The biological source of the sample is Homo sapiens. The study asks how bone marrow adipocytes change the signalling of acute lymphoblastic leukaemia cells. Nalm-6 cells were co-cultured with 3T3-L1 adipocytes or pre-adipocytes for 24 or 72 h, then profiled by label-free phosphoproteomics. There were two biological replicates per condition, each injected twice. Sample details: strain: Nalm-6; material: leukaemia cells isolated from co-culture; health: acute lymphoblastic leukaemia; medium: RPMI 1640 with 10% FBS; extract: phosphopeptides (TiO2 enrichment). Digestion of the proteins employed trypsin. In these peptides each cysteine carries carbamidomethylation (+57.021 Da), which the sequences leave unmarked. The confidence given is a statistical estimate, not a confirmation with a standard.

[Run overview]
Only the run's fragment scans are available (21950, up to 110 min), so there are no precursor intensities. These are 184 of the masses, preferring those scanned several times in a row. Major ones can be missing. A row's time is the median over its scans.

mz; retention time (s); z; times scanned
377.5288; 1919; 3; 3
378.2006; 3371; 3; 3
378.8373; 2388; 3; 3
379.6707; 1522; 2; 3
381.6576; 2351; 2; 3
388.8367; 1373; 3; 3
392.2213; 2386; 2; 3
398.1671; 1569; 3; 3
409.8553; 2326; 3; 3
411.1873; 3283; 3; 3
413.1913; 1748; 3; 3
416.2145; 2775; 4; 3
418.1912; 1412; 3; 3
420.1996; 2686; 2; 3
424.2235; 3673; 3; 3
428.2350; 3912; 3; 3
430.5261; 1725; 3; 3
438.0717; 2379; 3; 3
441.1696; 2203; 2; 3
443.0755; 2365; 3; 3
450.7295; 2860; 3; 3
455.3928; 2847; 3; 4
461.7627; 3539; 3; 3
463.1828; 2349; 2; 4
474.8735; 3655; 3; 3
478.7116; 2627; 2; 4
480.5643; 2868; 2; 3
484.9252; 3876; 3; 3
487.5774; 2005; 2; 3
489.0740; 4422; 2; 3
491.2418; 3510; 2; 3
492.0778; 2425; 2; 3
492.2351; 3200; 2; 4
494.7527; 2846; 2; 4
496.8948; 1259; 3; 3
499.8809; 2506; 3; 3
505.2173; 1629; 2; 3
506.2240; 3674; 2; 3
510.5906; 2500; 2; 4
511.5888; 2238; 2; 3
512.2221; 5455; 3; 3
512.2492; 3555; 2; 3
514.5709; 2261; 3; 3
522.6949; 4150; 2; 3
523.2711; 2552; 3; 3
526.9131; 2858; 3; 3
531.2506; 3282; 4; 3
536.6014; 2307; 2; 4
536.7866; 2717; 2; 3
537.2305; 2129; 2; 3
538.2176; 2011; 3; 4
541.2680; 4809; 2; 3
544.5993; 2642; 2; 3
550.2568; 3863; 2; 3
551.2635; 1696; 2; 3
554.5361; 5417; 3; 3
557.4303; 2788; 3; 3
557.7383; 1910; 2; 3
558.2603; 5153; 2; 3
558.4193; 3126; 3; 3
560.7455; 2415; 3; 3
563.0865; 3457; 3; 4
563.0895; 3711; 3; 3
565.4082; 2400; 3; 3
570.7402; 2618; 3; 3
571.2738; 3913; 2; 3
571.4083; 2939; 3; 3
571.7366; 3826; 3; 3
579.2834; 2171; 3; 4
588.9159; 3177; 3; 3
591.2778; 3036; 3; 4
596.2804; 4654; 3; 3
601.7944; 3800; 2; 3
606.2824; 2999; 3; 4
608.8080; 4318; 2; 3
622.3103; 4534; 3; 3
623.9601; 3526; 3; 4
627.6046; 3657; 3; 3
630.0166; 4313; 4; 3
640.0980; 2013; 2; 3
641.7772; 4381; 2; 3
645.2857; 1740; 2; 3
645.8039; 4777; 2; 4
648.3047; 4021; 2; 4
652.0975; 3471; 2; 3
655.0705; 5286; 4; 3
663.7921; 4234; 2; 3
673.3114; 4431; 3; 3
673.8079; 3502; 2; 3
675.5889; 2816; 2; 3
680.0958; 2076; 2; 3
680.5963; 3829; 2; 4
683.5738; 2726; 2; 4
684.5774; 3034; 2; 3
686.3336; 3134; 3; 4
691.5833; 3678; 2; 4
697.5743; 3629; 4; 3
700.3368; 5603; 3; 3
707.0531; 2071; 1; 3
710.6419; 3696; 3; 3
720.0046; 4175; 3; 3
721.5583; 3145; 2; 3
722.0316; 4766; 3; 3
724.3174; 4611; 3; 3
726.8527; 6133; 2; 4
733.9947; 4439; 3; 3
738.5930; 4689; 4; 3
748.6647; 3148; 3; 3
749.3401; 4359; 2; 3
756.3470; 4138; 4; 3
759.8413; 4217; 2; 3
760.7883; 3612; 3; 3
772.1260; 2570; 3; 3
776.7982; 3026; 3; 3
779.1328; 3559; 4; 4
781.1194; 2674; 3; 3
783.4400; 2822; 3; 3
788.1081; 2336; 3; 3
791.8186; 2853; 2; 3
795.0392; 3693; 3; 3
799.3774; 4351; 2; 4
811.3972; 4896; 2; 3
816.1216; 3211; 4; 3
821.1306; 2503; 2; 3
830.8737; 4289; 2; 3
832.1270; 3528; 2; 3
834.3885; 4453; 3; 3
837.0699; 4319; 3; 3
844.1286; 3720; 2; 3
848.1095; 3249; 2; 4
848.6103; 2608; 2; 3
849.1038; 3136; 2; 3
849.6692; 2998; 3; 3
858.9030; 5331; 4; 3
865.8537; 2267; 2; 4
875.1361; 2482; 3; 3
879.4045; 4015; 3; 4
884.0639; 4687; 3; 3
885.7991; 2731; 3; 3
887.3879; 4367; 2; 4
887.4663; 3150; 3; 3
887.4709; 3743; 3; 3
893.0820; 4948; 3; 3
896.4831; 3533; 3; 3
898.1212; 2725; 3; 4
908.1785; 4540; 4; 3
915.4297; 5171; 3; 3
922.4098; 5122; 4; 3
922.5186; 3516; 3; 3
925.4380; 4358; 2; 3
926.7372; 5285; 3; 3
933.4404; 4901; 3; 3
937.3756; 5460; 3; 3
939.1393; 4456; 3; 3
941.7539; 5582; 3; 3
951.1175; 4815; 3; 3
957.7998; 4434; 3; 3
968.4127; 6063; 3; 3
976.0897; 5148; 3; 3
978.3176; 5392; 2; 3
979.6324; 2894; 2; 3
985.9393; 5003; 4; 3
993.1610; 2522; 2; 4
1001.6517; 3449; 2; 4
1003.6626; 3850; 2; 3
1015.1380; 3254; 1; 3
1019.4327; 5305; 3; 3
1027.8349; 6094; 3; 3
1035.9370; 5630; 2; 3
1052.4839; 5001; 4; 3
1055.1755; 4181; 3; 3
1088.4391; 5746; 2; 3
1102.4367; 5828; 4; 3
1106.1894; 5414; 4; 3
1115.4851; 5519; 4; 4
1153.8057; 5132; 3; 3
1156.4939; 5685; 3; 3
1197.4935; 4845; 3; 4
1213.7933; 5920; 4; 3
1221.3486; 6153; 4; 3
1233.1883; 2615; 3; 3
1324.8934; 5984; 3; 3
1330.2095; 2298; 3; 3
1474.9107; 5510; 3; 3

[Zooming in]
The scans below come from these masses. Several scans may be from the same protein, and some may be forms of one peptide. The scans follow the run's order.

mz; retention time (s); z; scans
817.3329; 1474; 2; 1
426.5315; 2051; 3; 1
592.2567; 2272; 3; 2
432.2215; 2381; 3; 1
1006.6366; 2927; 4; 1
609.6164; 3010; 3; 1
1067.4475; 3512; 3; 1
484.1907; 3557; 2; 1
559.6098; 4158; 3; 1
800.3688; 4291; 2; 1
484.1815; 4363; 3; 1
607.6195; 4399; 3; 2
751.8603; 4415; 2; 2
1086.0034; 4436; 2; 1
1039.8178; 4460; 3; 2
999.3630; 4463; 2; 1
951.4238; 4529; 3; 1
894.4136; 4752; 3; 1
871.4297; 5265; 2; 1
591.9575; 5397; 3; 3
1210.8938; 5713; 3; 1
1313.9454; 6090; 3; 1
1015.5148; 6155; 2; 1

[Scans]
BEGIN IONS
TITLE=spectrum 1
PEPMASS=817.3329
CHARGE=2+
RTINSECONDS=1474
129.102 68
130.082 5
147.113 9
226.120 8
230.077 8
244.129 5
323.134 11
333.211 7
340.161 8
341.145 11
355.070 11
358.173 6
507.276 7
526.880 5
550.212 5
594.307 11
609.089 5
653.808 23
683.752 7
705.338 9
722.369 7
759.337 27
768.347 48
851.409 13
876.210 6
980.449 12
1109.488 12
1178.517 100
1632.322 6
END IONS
Peak assignments: 147.113 [y1], 333.211 [y3], 507.276 [y5], 594.307 [y6], 722.369 [y7], 851.409 [y8], 980.449 [y9], 1109.488 [y10], 230.077 [b2], 358.173 [b3], 129.102 [y1-H2O], 705.338 [y7-NH3], 1178.517 [y11-H3PO4], 653.808 [y12-H3PO4++], 340.161 [b3-H2O], 341.145 [b3-NH3], 768.347 [prec-H3PO4++], 244.129 [DK internal]
Best candidate: NDKS(+79.97)EEEQSSSSVK
Confidence in the match: 99%
Source protein: Heterogeneous nuclear ribonucleoproteins C1/C2 (HNRNPC, P07910)

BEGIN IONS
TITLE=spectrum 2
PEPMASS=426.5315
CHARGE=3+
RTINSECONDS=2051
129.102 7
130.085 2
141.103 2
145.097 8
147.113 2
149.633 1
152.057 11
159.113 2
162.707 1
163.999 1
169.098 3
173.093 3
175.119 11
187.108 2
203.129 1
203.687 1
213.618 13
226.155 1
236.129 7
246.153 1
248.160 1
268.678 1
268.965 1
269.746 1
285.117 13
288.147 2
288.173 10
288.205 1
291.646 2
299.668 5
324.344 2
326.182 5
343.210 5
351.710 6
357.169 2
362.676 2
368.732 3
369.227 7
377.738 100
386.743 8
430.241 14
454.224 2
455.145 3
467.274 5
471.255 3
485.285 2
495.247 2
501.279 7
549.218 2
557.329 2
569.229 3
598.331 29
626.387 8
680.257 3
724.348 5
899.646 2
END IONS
Peak assignments: nothing assigned
Best candidate: no peptide assigned

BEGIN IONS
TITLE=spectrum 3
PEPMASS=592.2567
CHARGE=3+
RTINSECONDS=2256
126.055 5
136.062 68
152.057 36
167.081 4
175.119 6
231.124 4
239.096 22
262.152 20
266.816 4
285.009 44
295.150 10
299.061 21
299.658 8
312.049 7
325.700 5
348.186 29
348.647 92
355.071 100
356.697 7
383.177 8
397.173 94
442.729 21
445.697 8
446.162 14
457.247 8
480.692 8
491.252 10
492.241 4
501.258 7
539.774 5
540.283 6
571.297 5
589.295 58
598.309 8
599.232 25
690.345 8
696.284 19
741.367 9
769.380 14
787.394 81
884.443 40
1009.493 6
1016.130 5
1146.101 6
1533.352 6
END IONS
Peak assignments: 175.119 [y1], 262.152 [y2], 492.241 [y4], 589.295 [y5], 295.150 [y5++], 690.345 [y6], 787.394 [y7], 884.443 [y8], 442.729 [y8++], 491.252 [y9++], 539.774 [y10++], 446.162 [b7++], 769.380 [y7-H2O], 599.232 [b5-H3PO4], 696.284 [b6-H3PO4], 348.647 [b6-H3PO4++], 397.173 [b7-H3PO4++], 445.697 [b8-H3PO4++]
Best candidate: KHS(+79.97)PS(+79.97)PPPPTPTESR
Confidence in the match: 99%
Source protein: SWI/SNF complex subunit SMARCC1 (SMARCC1, Q92922)

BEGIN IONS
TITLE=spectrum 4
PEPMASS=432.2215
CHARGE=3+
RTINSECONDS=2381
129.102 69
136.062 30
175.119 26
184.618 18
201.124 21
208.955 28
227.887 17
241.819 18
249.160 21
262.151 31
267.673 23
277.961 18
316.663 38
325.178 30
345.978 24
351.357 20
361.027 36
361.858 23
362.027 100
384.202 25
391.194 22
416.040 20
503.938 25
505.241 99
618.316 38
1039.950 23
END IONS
Peak assignments: nothing assigned
Best candidate: none found

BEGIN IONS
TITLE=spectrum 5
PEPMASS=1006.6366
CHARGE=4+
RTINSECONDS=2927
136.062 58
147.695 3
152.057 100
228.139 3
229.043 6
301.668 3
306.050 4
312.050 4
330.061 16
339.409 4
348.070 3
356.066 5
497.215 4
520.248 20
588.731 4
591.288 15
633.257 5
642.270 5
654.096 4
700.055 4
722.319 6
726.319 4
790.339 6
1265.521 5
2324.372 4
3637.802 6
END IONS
Peak assignments: 520.248 [y5], 591.288 [y6], 722.319 [y7], 642.270 [b13++], 726.319 [b15++], 790.339 [b16++], 1265.521 [b13-H2O], 633.257 [b13-H2O++]
Best candidate: HNSDAHSTTSSASPAQS(+79.97)PCYSNQSDDGSDTEMASGSNR
Confidence in the match: 25%
Lower-ranked matches: HNSDAHSTTSSASPAQSPCYSNQSDDGS(+79.97)DTEMASGSNR, 10%; HNSDAHSTTSSASPAQSPCYSNQS(+79.97)DDGSDTEMASGSNR, 5%; HNSDAHSTTSSASPAQSPCY(+79.97)SNQSDDGSDTEMASGSNR, 5%
Source protein: SIN3-HDAC complex-associated factor (SINHCAF, Q9NP50), if the peptide is right

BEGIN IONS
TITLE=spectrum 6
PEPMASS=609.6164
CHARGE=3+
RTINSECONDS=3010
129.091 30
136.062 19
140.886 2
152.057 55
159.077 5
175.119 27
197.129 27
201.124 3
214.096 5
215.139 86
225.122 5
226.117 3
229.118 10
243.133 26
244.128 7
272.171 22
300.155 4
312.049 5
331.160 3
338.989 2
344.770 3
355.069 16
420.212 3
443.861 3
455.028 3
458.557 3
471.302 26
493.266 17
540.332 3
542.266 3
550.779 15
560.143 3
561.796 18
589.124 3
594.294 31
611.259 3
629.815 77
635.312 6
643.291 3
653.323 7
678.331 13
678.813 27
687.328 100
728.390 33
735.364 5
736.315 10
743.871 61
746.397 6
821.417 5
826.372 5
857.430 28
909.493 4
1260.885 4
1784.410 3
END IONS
Peak assignments: 175.119 [y1], 471.302 [y4], 826.372 [y7], 643.291 [y11++], 678.813 [y12++], 736.315 [y13++], 243.133 [b2], 540.332 [y5-H3PO4], 728.390 [y7-H3PO4], 857.430 [y8-H3PO4], 493.266 [y9-H3PO4++], 550.779 [y10-H3PO4++], 594.294 [y11-H3PO4++], 629.815 [y12-H3PO4++], 687.328 [y13-H3PO4++], 743.871 [y14-H3PO4++], 225.122 [b2-H2O], 215.139 [a2], 159.077 [AS internal], 201.124 [ID-CO internal], 229.118 [ID internal], 244.128 [DK internal], 300.155 [IDA internal], 331.160 [SDK internal]
Best candidate: EIIDASDKEGMS(+79.97)PAKR
Confidence in the match: 99%
Source protein: Serine/threonine-protein kinase PRP4 homolog (PRP4K, Q13523)

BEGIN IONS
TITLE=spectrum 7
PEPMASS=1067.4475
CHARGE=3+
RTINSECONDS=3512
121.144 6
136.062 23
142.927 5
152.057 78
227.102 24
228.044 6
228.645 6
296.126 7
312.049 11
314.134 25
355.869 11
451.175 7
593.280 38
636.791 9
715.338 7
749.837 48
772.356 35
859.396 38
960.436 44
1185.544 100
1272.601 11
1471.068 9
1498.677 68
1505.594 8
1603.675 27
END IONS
Peak assignments: 715.338 [y6], 772.356 [y7], 859.396 [y8], 960.436 [y9], 1185.544 [y11], 593.280 [y11++], 1272.601 [y12], 636.791 [y12++], 1498.677 [y14], 749.837 [y14++], 1505.594 [b14-H3PO4], 227.102 [PE internal], 296.126 [PES-H2O internal], 314.134 [PES internal]
Best candidate: S(+79.97)SEEVDGQHPAQEEVPESPQTSGPEAENR
Confidence in the match: 60%
Lower-ranked matches: SS(+79.97)EEVDGQHPAQEEVPESPQTSGPEAENR, 30%
Source protein: CapZ-interacting protein (RCSD1, Q6JBY9)

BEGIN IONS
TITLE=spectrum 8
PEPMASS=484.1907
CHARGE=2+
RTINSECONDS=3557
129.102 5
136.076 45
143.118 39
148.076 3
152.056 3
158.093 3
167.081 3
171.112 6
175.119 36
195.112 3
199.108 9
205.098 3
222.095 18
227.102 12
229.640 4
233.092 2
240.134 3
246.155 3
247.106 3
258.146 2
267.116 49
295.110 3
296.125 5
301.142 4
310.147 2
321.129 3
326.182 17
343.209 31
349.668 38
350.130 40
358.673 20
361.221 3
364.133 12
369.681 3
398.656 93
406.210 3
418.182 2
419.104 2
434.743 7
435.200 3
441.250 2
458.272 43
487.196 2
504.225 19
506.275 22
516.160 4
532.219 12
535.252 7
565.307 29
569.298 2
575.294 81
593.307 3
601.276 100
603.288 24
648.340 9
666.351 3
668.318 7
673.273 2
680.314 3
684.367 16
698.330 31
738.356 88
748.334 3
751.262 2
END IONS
Peak assignments: 175.119 [y1], 246.155 [y2], 343.209 [y3], 506.275 [y4], 673.273 [y5], 295.110 [b2], 158.093 [y1-NH3], 326.182 [y3-NH3], 575.294 [y5-H3PO4], 738.356 [y6-H3PO4], 369.681 [y6-H3PO4++], 364.133 [b3-H3PO4], 267.116 [a2], 435.200 [prec-H3PO4++], 136.076 [imm(Y)]
Best candidate: MYS(+79.97)YPAR
Confidence in the match: 99%
Source protein: Heterogeneous nuclear ribonucleoproteins C1/C2 (HNRNPC, P07910)

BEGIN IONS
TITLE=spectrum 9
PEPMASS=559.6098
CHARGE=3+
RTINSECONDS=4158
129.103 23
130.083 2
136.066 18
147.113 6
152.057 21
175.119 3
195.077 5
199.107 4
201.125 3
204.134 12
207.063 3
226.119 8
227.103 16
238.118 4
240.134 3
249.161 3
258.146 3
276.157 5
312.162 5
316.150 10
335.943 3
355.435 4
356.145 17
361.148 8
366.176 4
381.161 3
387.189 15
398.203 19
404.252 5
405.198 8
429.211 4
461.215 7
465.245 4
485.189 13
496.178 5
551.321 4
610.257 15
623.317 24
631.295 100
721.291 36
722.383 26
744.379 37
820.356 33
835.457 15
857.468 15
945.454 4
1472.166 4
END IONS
Peak assignments: 147.113 [y1], 276.157 [y2], 405.198 [y3], 631.295 [y5], 316.150 [y5++], 744.379 [y6], 857.468 [y7], 258.146 [b2], 496.178 [b4], 721.291 [b6], 361.148 [b6++], 820.356 [b7], 129.103 [y1-H2O], 387.189 [y3-H2O], 240.134 [b2-H2O], 398.203 [b4-H3PO4], 623.317 [b6-H3PO4], 312.162 [b6-H3PO4++], 722.383 [b7-H3PO4], 835.457 [b8-H3PO4], 199.107 [PE-CO internal], 226.119 [PQ internal], 227.103 [PE internal], 356.145 [PEE internal], 485.189 [PEEE internal]
Best candidate: KES(+79.97)APQVLLPEEEK
Confidence in the match: 99%
Source protein: Isoform 1 of Rho guanine nucleotide exchange factor 7 (ARHGEF7, Q14155-1) (or a close relative)

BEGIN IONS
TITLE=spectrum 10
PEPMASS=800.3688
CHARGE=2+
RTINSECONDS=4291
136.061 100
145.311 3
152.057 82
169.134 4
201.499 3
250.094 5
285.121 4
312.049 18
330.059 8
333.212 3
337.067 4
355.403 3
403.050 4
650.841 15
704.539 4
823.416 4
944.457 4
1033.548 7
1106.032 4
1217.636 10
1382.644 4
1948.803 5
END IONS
Peak assignments: 823.416 [y8], 1033.548 [y10], 1217.636 [y12], 650.841 [y13-H3PO4++], 285.121 [b3-H3PO4]
Best candidate: SNT(+79.97)PSPLNLSSTSSK
Confidence in the match: 85%
Source protein: Zinc finger E-box-binding homeobox 2 (ZEB2, O60315)

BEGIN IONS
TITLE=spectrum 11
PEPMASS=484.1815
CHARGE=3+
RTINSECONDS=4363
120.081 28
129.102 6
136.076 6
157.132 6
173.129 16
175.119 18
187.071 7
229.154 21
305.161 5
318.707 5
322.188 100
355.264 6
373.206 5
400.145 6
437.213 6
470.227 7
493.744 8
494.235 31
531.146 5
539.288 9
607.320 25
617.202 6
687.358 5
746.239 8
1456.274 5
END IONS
Peak assignments: 175.119 [y1], 322.188 [y2], 437.213 [y3], 494.235 [y4], 607.320 [y5], 305.161 [y2-NH3], 400.145 [b4-H3PO4], 617.202 [b6-H3PO4], 746.239 [b7-H3PO4], 187.071 [GE internal], 120.081 [imm(F)]
Best candidate: S(+79.97)QSDCGELGDFR
Confidence in the match: 65%
Lower-ranked matches: SQS(+79.97)DCGELGDFR, 30%
Source protein: CapZ-interacting protein (RCSD1, Q6JBY9)

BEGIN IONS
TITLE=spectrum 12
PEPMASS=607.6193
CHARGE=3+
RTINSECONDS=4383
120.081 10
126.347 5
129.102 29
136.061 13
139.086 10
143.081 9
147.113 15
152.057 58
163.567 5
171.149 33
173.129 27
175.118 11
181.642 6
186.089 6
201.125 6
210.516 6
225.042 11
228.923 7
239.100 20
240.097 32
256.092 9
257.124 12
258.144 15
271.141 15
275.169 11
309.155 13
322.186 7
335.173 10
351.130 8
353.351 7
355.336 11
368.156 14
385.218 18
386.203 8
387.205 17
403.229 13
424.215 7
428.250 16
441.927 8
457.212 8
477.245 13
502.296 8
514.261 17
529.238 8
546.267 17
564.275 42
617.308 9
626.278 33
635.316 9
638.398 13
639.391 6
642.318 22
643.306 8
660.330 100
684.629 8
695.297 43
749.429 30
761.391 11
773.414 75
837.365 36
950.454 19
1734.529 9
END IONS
Peak assignments: 147.113 [y1], 275.169 [y2], 403.229 [y3], 660.330 [y5], 773.414 [y6], 143.081 [b2], 129.102 [y1-H2O], 258.144 [y2-NH3], 385.218 [y3-H2O], 386.203 [y3-NH3], 514.261 [y4-NH3], 642.318 [y5-H2O], 643.306 [y5-NH3], 309.155 [b4-H3PO4], 477.245 [b6-H3PO4], 564.275 [b7-H3PO4], 635.316 [b8-H3PO4], 837.365 [b10-H3PO4], 950.454 [b11-H3PO4], 257.124 [QQ internal]
Best candidate: AAS(+79.97)PPASASDLIEQQQK
Confidence in the match: 85%
Lower-ranked matches: AASPPASAS(+79.97)DLIEQQQK, 5%; AASPPAS(+79.97)ASDLIEQQQK, 5%
Source protein: Striatin-interacting protein 1 (STRIP1, Q5VSL9)

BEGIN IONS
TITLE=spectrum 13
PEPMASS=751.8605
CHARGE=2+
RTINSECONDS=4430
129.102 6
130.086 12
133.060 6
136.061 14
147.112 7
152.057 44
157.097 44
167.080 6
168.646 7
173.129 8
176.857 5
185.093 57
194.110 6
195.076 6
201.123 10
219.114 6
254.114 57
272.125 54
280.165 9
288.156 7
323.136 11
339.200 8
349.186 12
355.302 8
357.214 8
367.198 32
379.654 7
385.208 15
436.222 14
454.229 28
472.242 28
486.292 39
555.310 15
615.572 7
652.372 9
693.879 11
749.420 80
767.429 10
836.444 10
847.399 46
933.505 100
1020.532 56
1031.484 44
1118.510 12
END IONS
Peak assignments: 147.112 [y1], 486.292 [y4], 847.399 [y7], 1031.484 [y9], 1118.510 [y10], 185.093 [b2], 272.125 [b3], 385.208 [b4], 472.242 [b5], 129.102 [y1-H2O], 130.086 [y1-NH3], 555.310 [y5-H3PO4], 652.372 [y6-H3PO4], 749.420 [y7-H3PO4], 836.444 [y8-H3PO4], 933.505 [y9-H3PO4], 1020.532 [y10-H3PO4], 167.080 [b2-H2O], 254.114 [b3-H2O], 367.198 [b4-H2O], 454.229 [b5-H2O], 157.097 [a2], 357.214 [a4], 173.129 [SL-CO internal], 201.123 [SL internal], 288.156 [SLS internal]
Best candidate: SPSLSPSPPS(+79.97)PLEK
Confidence in the match: 99%
Source protein: Microtubule-associated protein 1B (MAP1B, P46821)

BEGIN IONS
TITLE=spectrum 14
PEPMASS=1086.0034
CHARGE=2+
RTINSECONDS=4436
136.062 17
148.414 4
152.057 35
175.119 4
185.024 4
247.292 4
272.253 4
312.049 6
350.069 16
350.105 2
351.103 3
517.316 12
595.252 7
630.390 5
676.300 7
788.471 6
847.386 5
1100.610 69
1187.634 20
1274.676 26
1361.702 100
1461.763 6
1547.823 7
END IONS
Peak assignments: 175.119 [y1], 517.316 [y4], 630.390 [y5], 788.471 [y7], 1100.610 [y10], 1187.634 [y11], 1274.676 [y12], 1361.702 [y13], 1547.823 [y15]
Best candidate: TGSS(+79.97)PNSVSSSPTNSAITQLR
Confidence in the match: 65%
Lower-ranked matches: TGS(+79.97)SPNSVSSSPTNSAITQLR, 15%; T(+79.97)GSSPNSVSSSPTNSAITQLR, 5%
Source protein: Zinc finger E-box-binding homeobox 2 (ZEB2, O60315)

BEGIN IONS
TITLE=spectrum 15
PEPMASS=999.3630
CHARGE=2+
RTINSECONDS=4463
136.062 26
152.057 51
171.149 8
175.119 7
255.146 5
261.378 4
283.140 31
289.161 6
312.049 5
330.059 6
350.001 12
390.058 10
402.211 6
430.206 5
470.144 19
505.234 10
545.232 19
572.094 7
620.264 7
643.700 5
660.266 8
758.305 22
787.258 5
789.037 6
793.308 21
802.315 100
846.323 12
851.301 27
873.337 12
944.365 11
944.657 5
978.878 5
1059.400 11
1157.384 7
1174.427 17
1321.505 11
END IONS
Peak assignments: 175.119 [y1], 289.161 [y2], 505.234 [y4], 620.264 [y5], 787.258 [y6], 1157.384 [y10-H3PO4], 851.301 [y15-H3PO4++], 171.149 [a2]
Best candidate: VVPGQFDDADS(+79.97)S(+79.97)DSENR
Confidence in the match: 90%
Source protein: Serine/threonine-protein kinase RIO1 (RIOK1, Q9BRS2)

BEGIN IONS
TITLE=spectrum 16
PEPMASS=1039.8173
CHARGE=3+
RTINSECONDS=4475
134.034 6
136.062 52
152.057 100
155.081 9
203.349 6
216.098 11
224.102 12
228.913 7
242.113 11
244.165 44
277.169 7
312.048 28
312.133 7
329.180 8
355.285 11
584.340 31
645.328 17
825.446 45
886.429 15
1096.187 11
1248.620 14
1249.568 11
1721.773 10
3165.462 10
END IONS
Peak assignments: 244.165 [y2], 584.340 [y6], 825.446 [y9], 216.098 [b2], 329.180 [b3], 645.328 [b6], 1248.620 [b12], 886.429 [y21-H3PO4++], 224.102 [PGS-H2O internal], 242.113 [PGS internal]
Best candidate: TNLTSQSSTTNLPGSPGSPGS(+79.97)PGSPGSPGSVPK
Confidence in the match: 25%
Lower-ranked matches: TNLTSQSSTTNLPGSPGSPGSPGS(+79.97)PGSPGSVPK, 20%; TNLTSQSSTTNLPGSPGS(+79.97)PGSPGSPGSPGSVPK, 10%
Source protein: Serine/threonine-protein phosphatase 4 regulatory subunit 3A (PPP4R3A, Q6IN85), if the peptide is right

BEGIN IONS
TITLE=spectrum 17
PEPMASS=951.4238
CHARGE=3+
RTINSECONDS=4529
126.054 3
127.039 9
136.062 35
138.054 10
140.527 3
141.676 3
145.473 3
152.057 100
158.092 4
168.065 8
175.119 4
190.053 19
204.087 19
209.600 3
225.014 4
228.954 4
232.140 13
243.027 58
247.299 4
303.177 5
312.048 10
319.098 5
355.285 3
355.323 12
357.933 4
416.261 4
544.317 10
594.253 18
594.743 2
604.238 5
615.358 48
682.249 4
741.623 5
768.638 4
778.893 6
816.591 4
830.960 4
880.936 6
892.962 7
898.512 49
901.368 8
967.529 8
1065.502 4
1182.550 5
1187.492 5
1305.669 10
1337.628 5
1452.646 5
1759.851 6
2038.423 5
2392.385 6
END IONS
Peak assignments: 175.119 [y1], 232.140 [y2], 303.177 [y3], 416.261 [y4], 544.317 [y5], 615.358 [y6], 898.512 [y9], 1065.502 [y10], 1337.628 [y13], 1452.646 [y14], 190.053 [b1], 319.098 [b2], 604.238 [b4], 901.368 [b7], 1187.492 [b10], 594.253 [b10++], 158.092 [y1-NH3], 967.529 [y10-H3PO4]
Best candidate: (+42.01)-M(+15.99)EERPAETNANVDNSAS(+79.97)PSVAQLAGR
Confidence in the match: 98%
Source protein: CapZ-interacting protein (RCSD1, Q6JBY9)

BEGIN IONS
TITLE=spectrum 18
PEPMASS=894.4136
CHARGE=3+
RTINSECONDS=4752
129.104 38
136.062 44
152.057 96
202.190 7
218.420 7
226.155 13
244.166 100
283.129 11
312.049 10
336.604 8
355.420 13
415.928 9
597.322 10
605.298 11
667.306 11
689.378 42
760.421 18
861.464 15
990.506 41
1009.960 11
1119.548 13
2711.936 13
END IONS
Peak assignments: 244.166 [y2], 689.378 [y7], 760.421 [y8], 861.464 [y9], 990.506 [y10], 1119.548 [y11], 226.155 [y2-H2O]
Best candidate: KSFSKEELMSS(+79.97)DLEETAGSTSIPK
Confidence in the match: 25%
Lower-ranked matches: KSFSKEELMS(+79.97)SDLEETAGSTSIPK, 25%; KSFS(+79.97)KEELMSSDLEETAGSTSIPK, 20%; KS(+79.97)FSKEELMSSDLEETAGSTSIPK, 20%
Source protein: Nucleolar protein 56 (NOP56, O00567)

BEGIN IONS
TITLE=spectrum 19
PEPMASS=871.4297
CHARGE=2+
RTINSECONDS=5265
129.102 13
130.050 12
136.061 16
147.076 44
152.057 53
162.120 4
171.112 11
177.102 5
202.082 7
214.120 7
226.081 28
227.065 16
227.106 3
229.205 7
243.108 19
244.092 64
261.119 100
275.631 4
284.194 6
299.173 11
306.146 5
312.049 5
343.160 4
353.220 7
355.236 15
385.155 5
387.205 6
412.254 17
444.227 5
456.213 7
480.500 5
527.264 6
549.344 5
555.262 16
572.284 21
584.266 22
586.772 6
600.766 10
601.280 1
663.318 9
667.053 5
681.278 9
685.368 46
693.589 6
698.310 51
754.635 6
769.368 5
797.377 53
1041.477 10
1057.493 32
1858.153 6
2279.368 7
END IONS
Peak assignments: 147.076 [y1], 261.119 [y2], 1057.493 [y10], 171.112 [b2], 284.194 [b3], 412.254 [b4], 572.284 [b5], 685.368 [b6], 130.050 [y1-NH3], 243.108 [y2-H2O], 244.092 [y2-NH3], 343.160 [y3-NH3], 555.262 [b5-NH3], 214.120 [NV internal], 299.173 [GLQ internal], 584.266 [PSDGVQ internal]
Best candidate: LGLQCLPSDGVQNVNQ
Confidence in the match: 90%
Source protein: Reduced folate transporter (SLC19A1, P41440)

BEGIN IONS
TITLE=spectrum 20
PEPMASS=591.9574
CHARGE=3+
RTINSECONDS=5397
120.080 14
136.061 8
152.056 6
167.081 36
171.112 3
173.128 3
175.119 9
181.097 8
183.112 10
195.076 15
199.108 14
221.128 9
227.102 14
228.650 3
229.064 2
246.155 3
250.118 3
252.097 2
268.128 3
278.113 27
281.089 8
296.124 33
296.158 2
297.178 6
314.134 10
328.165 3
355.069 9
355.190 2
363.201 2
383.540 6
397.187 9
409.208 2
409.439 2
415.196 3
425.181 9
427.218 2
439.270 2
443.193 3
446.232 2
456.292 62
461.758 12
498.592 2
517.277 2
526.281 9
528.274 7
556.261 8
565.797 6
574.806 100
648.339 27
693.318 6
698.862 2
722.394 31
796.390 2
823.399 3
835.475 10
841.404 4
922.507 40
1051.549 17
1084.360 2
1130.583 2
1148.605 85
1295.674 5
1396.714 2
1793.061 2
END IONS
Peak assignments: 175.119 [y1], 246.155 [y2], 456.292 [y4], 228.650 [y4++], 297.178 [y5++], 722.394 [y6], 835.475 [y7], 922.507 [y8], 461.758 [y8++], 1051.549 [y9], 526.281 [y9++], 1148.605 [y10], 574.806 [y10++], 1295.674 [y11], 648.339 [y11++], 1396.714 [y12], 698.862 [y12++], 498.592 [y13+++], 281.089 [b2], 439.270 [y4-NH3], 517.277 [y9-H2O++], 1130.583 [y10-H2O], 565.797 [y10-H2O++], 183.112 [b2-H3PO4], 528.274 [b5-H3PO4], 841.404 [b8-H3PO4], 171.112 [PT-CO internal], 181.097 [PT-H2O internal], 199.108 [PT internal], 227.102 [PE internal], 296.124 [PES-H2O internal], 314.134 [PES internal], 427.218 [PESI internal], 556.261 [PESIE internal], 693.318 [PESIEH internal], 120.080 [imm(F)]
Best candidate: LS(+79.97)PTFPESIEHPLAR
Confidence in the match: 99%
Source protein: RNA-binding E3 ubiquitin-protein ligase MEX3C (MEX3C, Q5U5Q3)

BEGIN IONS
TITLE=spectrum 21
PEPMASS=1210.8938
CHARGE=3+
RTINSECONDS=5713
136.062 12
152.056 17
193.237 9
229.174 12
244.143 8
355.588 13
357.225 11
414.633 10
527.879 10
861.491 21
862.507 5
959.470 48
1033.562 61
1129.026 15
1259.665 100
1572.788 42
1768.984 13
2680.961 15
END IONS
Peak assignments: 1033.562 [y9], 1259.665 [y11], 1572.788 [y14], 244.143 [b2], 357.225 [b3], 959.470 [b8], 861.491 [b8-H3PO4]
Best candidate: SRIPS(+79.97)PLQPEMQGTPDDEPSEPEPSPSTLIYR
Confidence in the match: 60%
Source protein: Protein lin-37 homolog (LIN37, Q96GY3), if the peptide is right

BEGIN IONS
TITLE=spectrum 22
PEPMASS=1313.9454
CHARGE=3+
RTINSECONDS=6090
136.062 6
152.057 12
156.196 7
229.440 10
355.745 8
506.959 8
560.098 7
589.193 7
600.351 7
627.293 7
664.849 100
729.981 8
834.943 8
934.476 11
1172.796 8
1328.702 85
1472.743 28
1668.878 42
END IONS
Peak assignments: 934.476 [y9], 1328.702 [y13], 664.849 [y13++], 1472.743 [y15], 1668.878 [y17], 834.943 [y17++]
Best candidate: ALASIYS(+79.97)PDHTNNSFSSNPSTPVGSPPSLSAGTAVWSR
Confidence in the match: 25%
Lower-ranked matches: ALAS(+79.97)IYSPDHTNNSFSSNPSTPVGSPPSLSAGTAVWSR, 5%; ALASIYSPDHTNNSFSS(+79.97)NPSTPVGSPPSLSAGTAVWSR, 5%; ALASIYSPDHTNNS(+79.97)FSSNPSTPVGSPPSLSAGTAVWSR, 5%
Source protein: Transcription factor 4 (TCF4, P15884), if the peptide is right

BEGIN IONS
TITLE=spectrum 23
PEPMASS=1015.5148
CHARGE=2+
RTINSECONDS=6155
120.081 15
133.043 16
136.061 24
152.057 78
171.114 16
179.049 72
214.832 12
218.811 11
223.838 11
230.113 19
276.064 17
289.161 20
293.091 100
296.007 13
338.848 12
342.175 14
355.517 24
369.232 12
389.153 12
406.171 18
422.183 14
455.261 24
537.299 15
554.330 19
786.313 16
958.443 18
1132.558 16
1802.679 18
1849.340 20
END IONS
Peak assignments: 179.049 [y1], 293.091 [y2], 406.171 [y3], 171.114 [b2], 342.175 [b4], 455.261 [b5], 554.330 [b6], 276.064 [y2-NH3], 389.153 [y3-NH3], 537.299 [b6-NH3], 230.113 [QT internal], 133.043 [imm(C(cam))]
Best candidate: AVGNIVTGDDIQTQVILNC
Confidence in the match: 90%
Source protein: Importin subunit alpha-7 (KPNA6, O60684) (or a close relative)

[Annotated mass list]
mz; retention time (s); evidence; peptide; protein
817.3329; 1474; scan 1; NDKS(+79.97)EEEQSSSSVK; HNRNPC
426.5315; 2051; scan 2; unassigned; -
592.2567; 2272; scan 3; KHS(+79.97)PS(+79.97)PPPPTPTESR; SMARCC1
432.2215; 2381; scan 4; unassigned; -
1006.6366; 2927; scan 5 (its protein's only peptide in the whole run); HNSDAHSTTSSASPAQS(+79.97)PCYSNQSDDGSDTEMASGSNR (only a guess); SINHCAF, if the peptide is right (rests on one peptide)
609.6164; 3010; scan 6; EIIDASDKEGMS(+79.97)PAKR; PRP4K
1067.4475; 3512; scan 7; S(+79.97)SEEVDGQHPAQEEVPESPQTSGPEAENR (site uncertain); RCSD1
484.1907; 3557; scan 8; MYS(+79.97)YPAR; HNRNPC
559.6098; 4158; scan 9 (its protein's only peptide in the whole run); KES(+79.97)APQVLLPEEEK; ARHGEF7 (or a close relative) (rests on one peptide)
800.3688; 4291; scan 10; SNT(+79.97)PSPLNLSSTSSK; ZEB2
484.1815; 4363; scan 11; S(+79.97)QSDCGELGDFR (site uncertain); RCSD1
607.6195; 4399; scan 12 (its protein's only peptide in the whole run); AAS(+79.97)PPASASDLIEQQQK (site uncertain); STRIP1 (rests on one peptide)
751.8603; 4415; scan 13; SPSLSPSPPS(+79.97)PLEK; MAP1B
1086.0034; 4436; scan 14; TGSS(+79.97)PNSVSSSPTNSAITQLR (site uncertain); ZEB2
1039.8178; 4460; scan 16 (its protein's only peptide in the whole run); TNLTSQSSTTNLPGSPGSPGS(+79.97)PGSPGSPGSVPK (only a guess); PPP4R3A, if the peptide is right (rests on one peptide)
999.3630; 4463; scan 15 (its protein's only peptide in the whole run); VVPGQFDDADS(+79.97)S(+79.97)DSENR; RIOK1 (rests on one peptide)
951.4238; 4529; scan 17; (+42.01)-M(+15.99)EERPAETNANVDNSAS(+79.97)PSVAQLAGR; RCSD1
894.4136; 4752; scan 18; KSFSKEELMSS(+79.97)DLEETAGSTSIPK (site uncertain); NOP56
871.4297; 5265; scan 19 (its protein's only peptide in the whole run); LGLQCLPSDGVQNVNQ; SLC19A1 (rests on one peptide)
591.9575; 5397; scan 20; LS(+79.97)PTFPESIEHPLAR; MEX3C
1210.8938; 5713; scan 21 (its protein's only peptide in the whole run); SRIPS(+79.97)PLQPEMQGTPDDEPSEPEPSPSTLIYR (uncertain); LIN37, if the peptide is right (rests on one peptide)
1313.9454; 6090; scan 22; ALASIYS(+79.97)PDHTNNSFSSNPSTPVGSPPSLSAGTAVWSR (only a guess); TCF4, if the peptide is right
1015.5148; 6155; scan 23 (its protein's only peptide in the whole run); AVGNIVTGDDIQTQVILNC; KPNA6 (or a close relative) (rests on one peptide)

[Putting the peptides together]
- Scans 1 and 8: 2 peptides of Heterogeneous nuclear ribonucleoproteins C1/C2 (HNRNPC, P07910). These scans cover residues 136-142 and 230-243 of its 306 residues.
- Scans 7, 11 and 17: 3 peptides of CapZ-interacting protein (RCSD1, Q6JBY9). These scans cover residues 1-26, 177-188 and 267-295 of its 416 residues.
- Scans 10 and 14: 2 peptides of Zinc finger E-box-binding homeobox 2 (ZEB2, O60315). These scans cover residues 350-370 and 780-794 of its 1214 residues.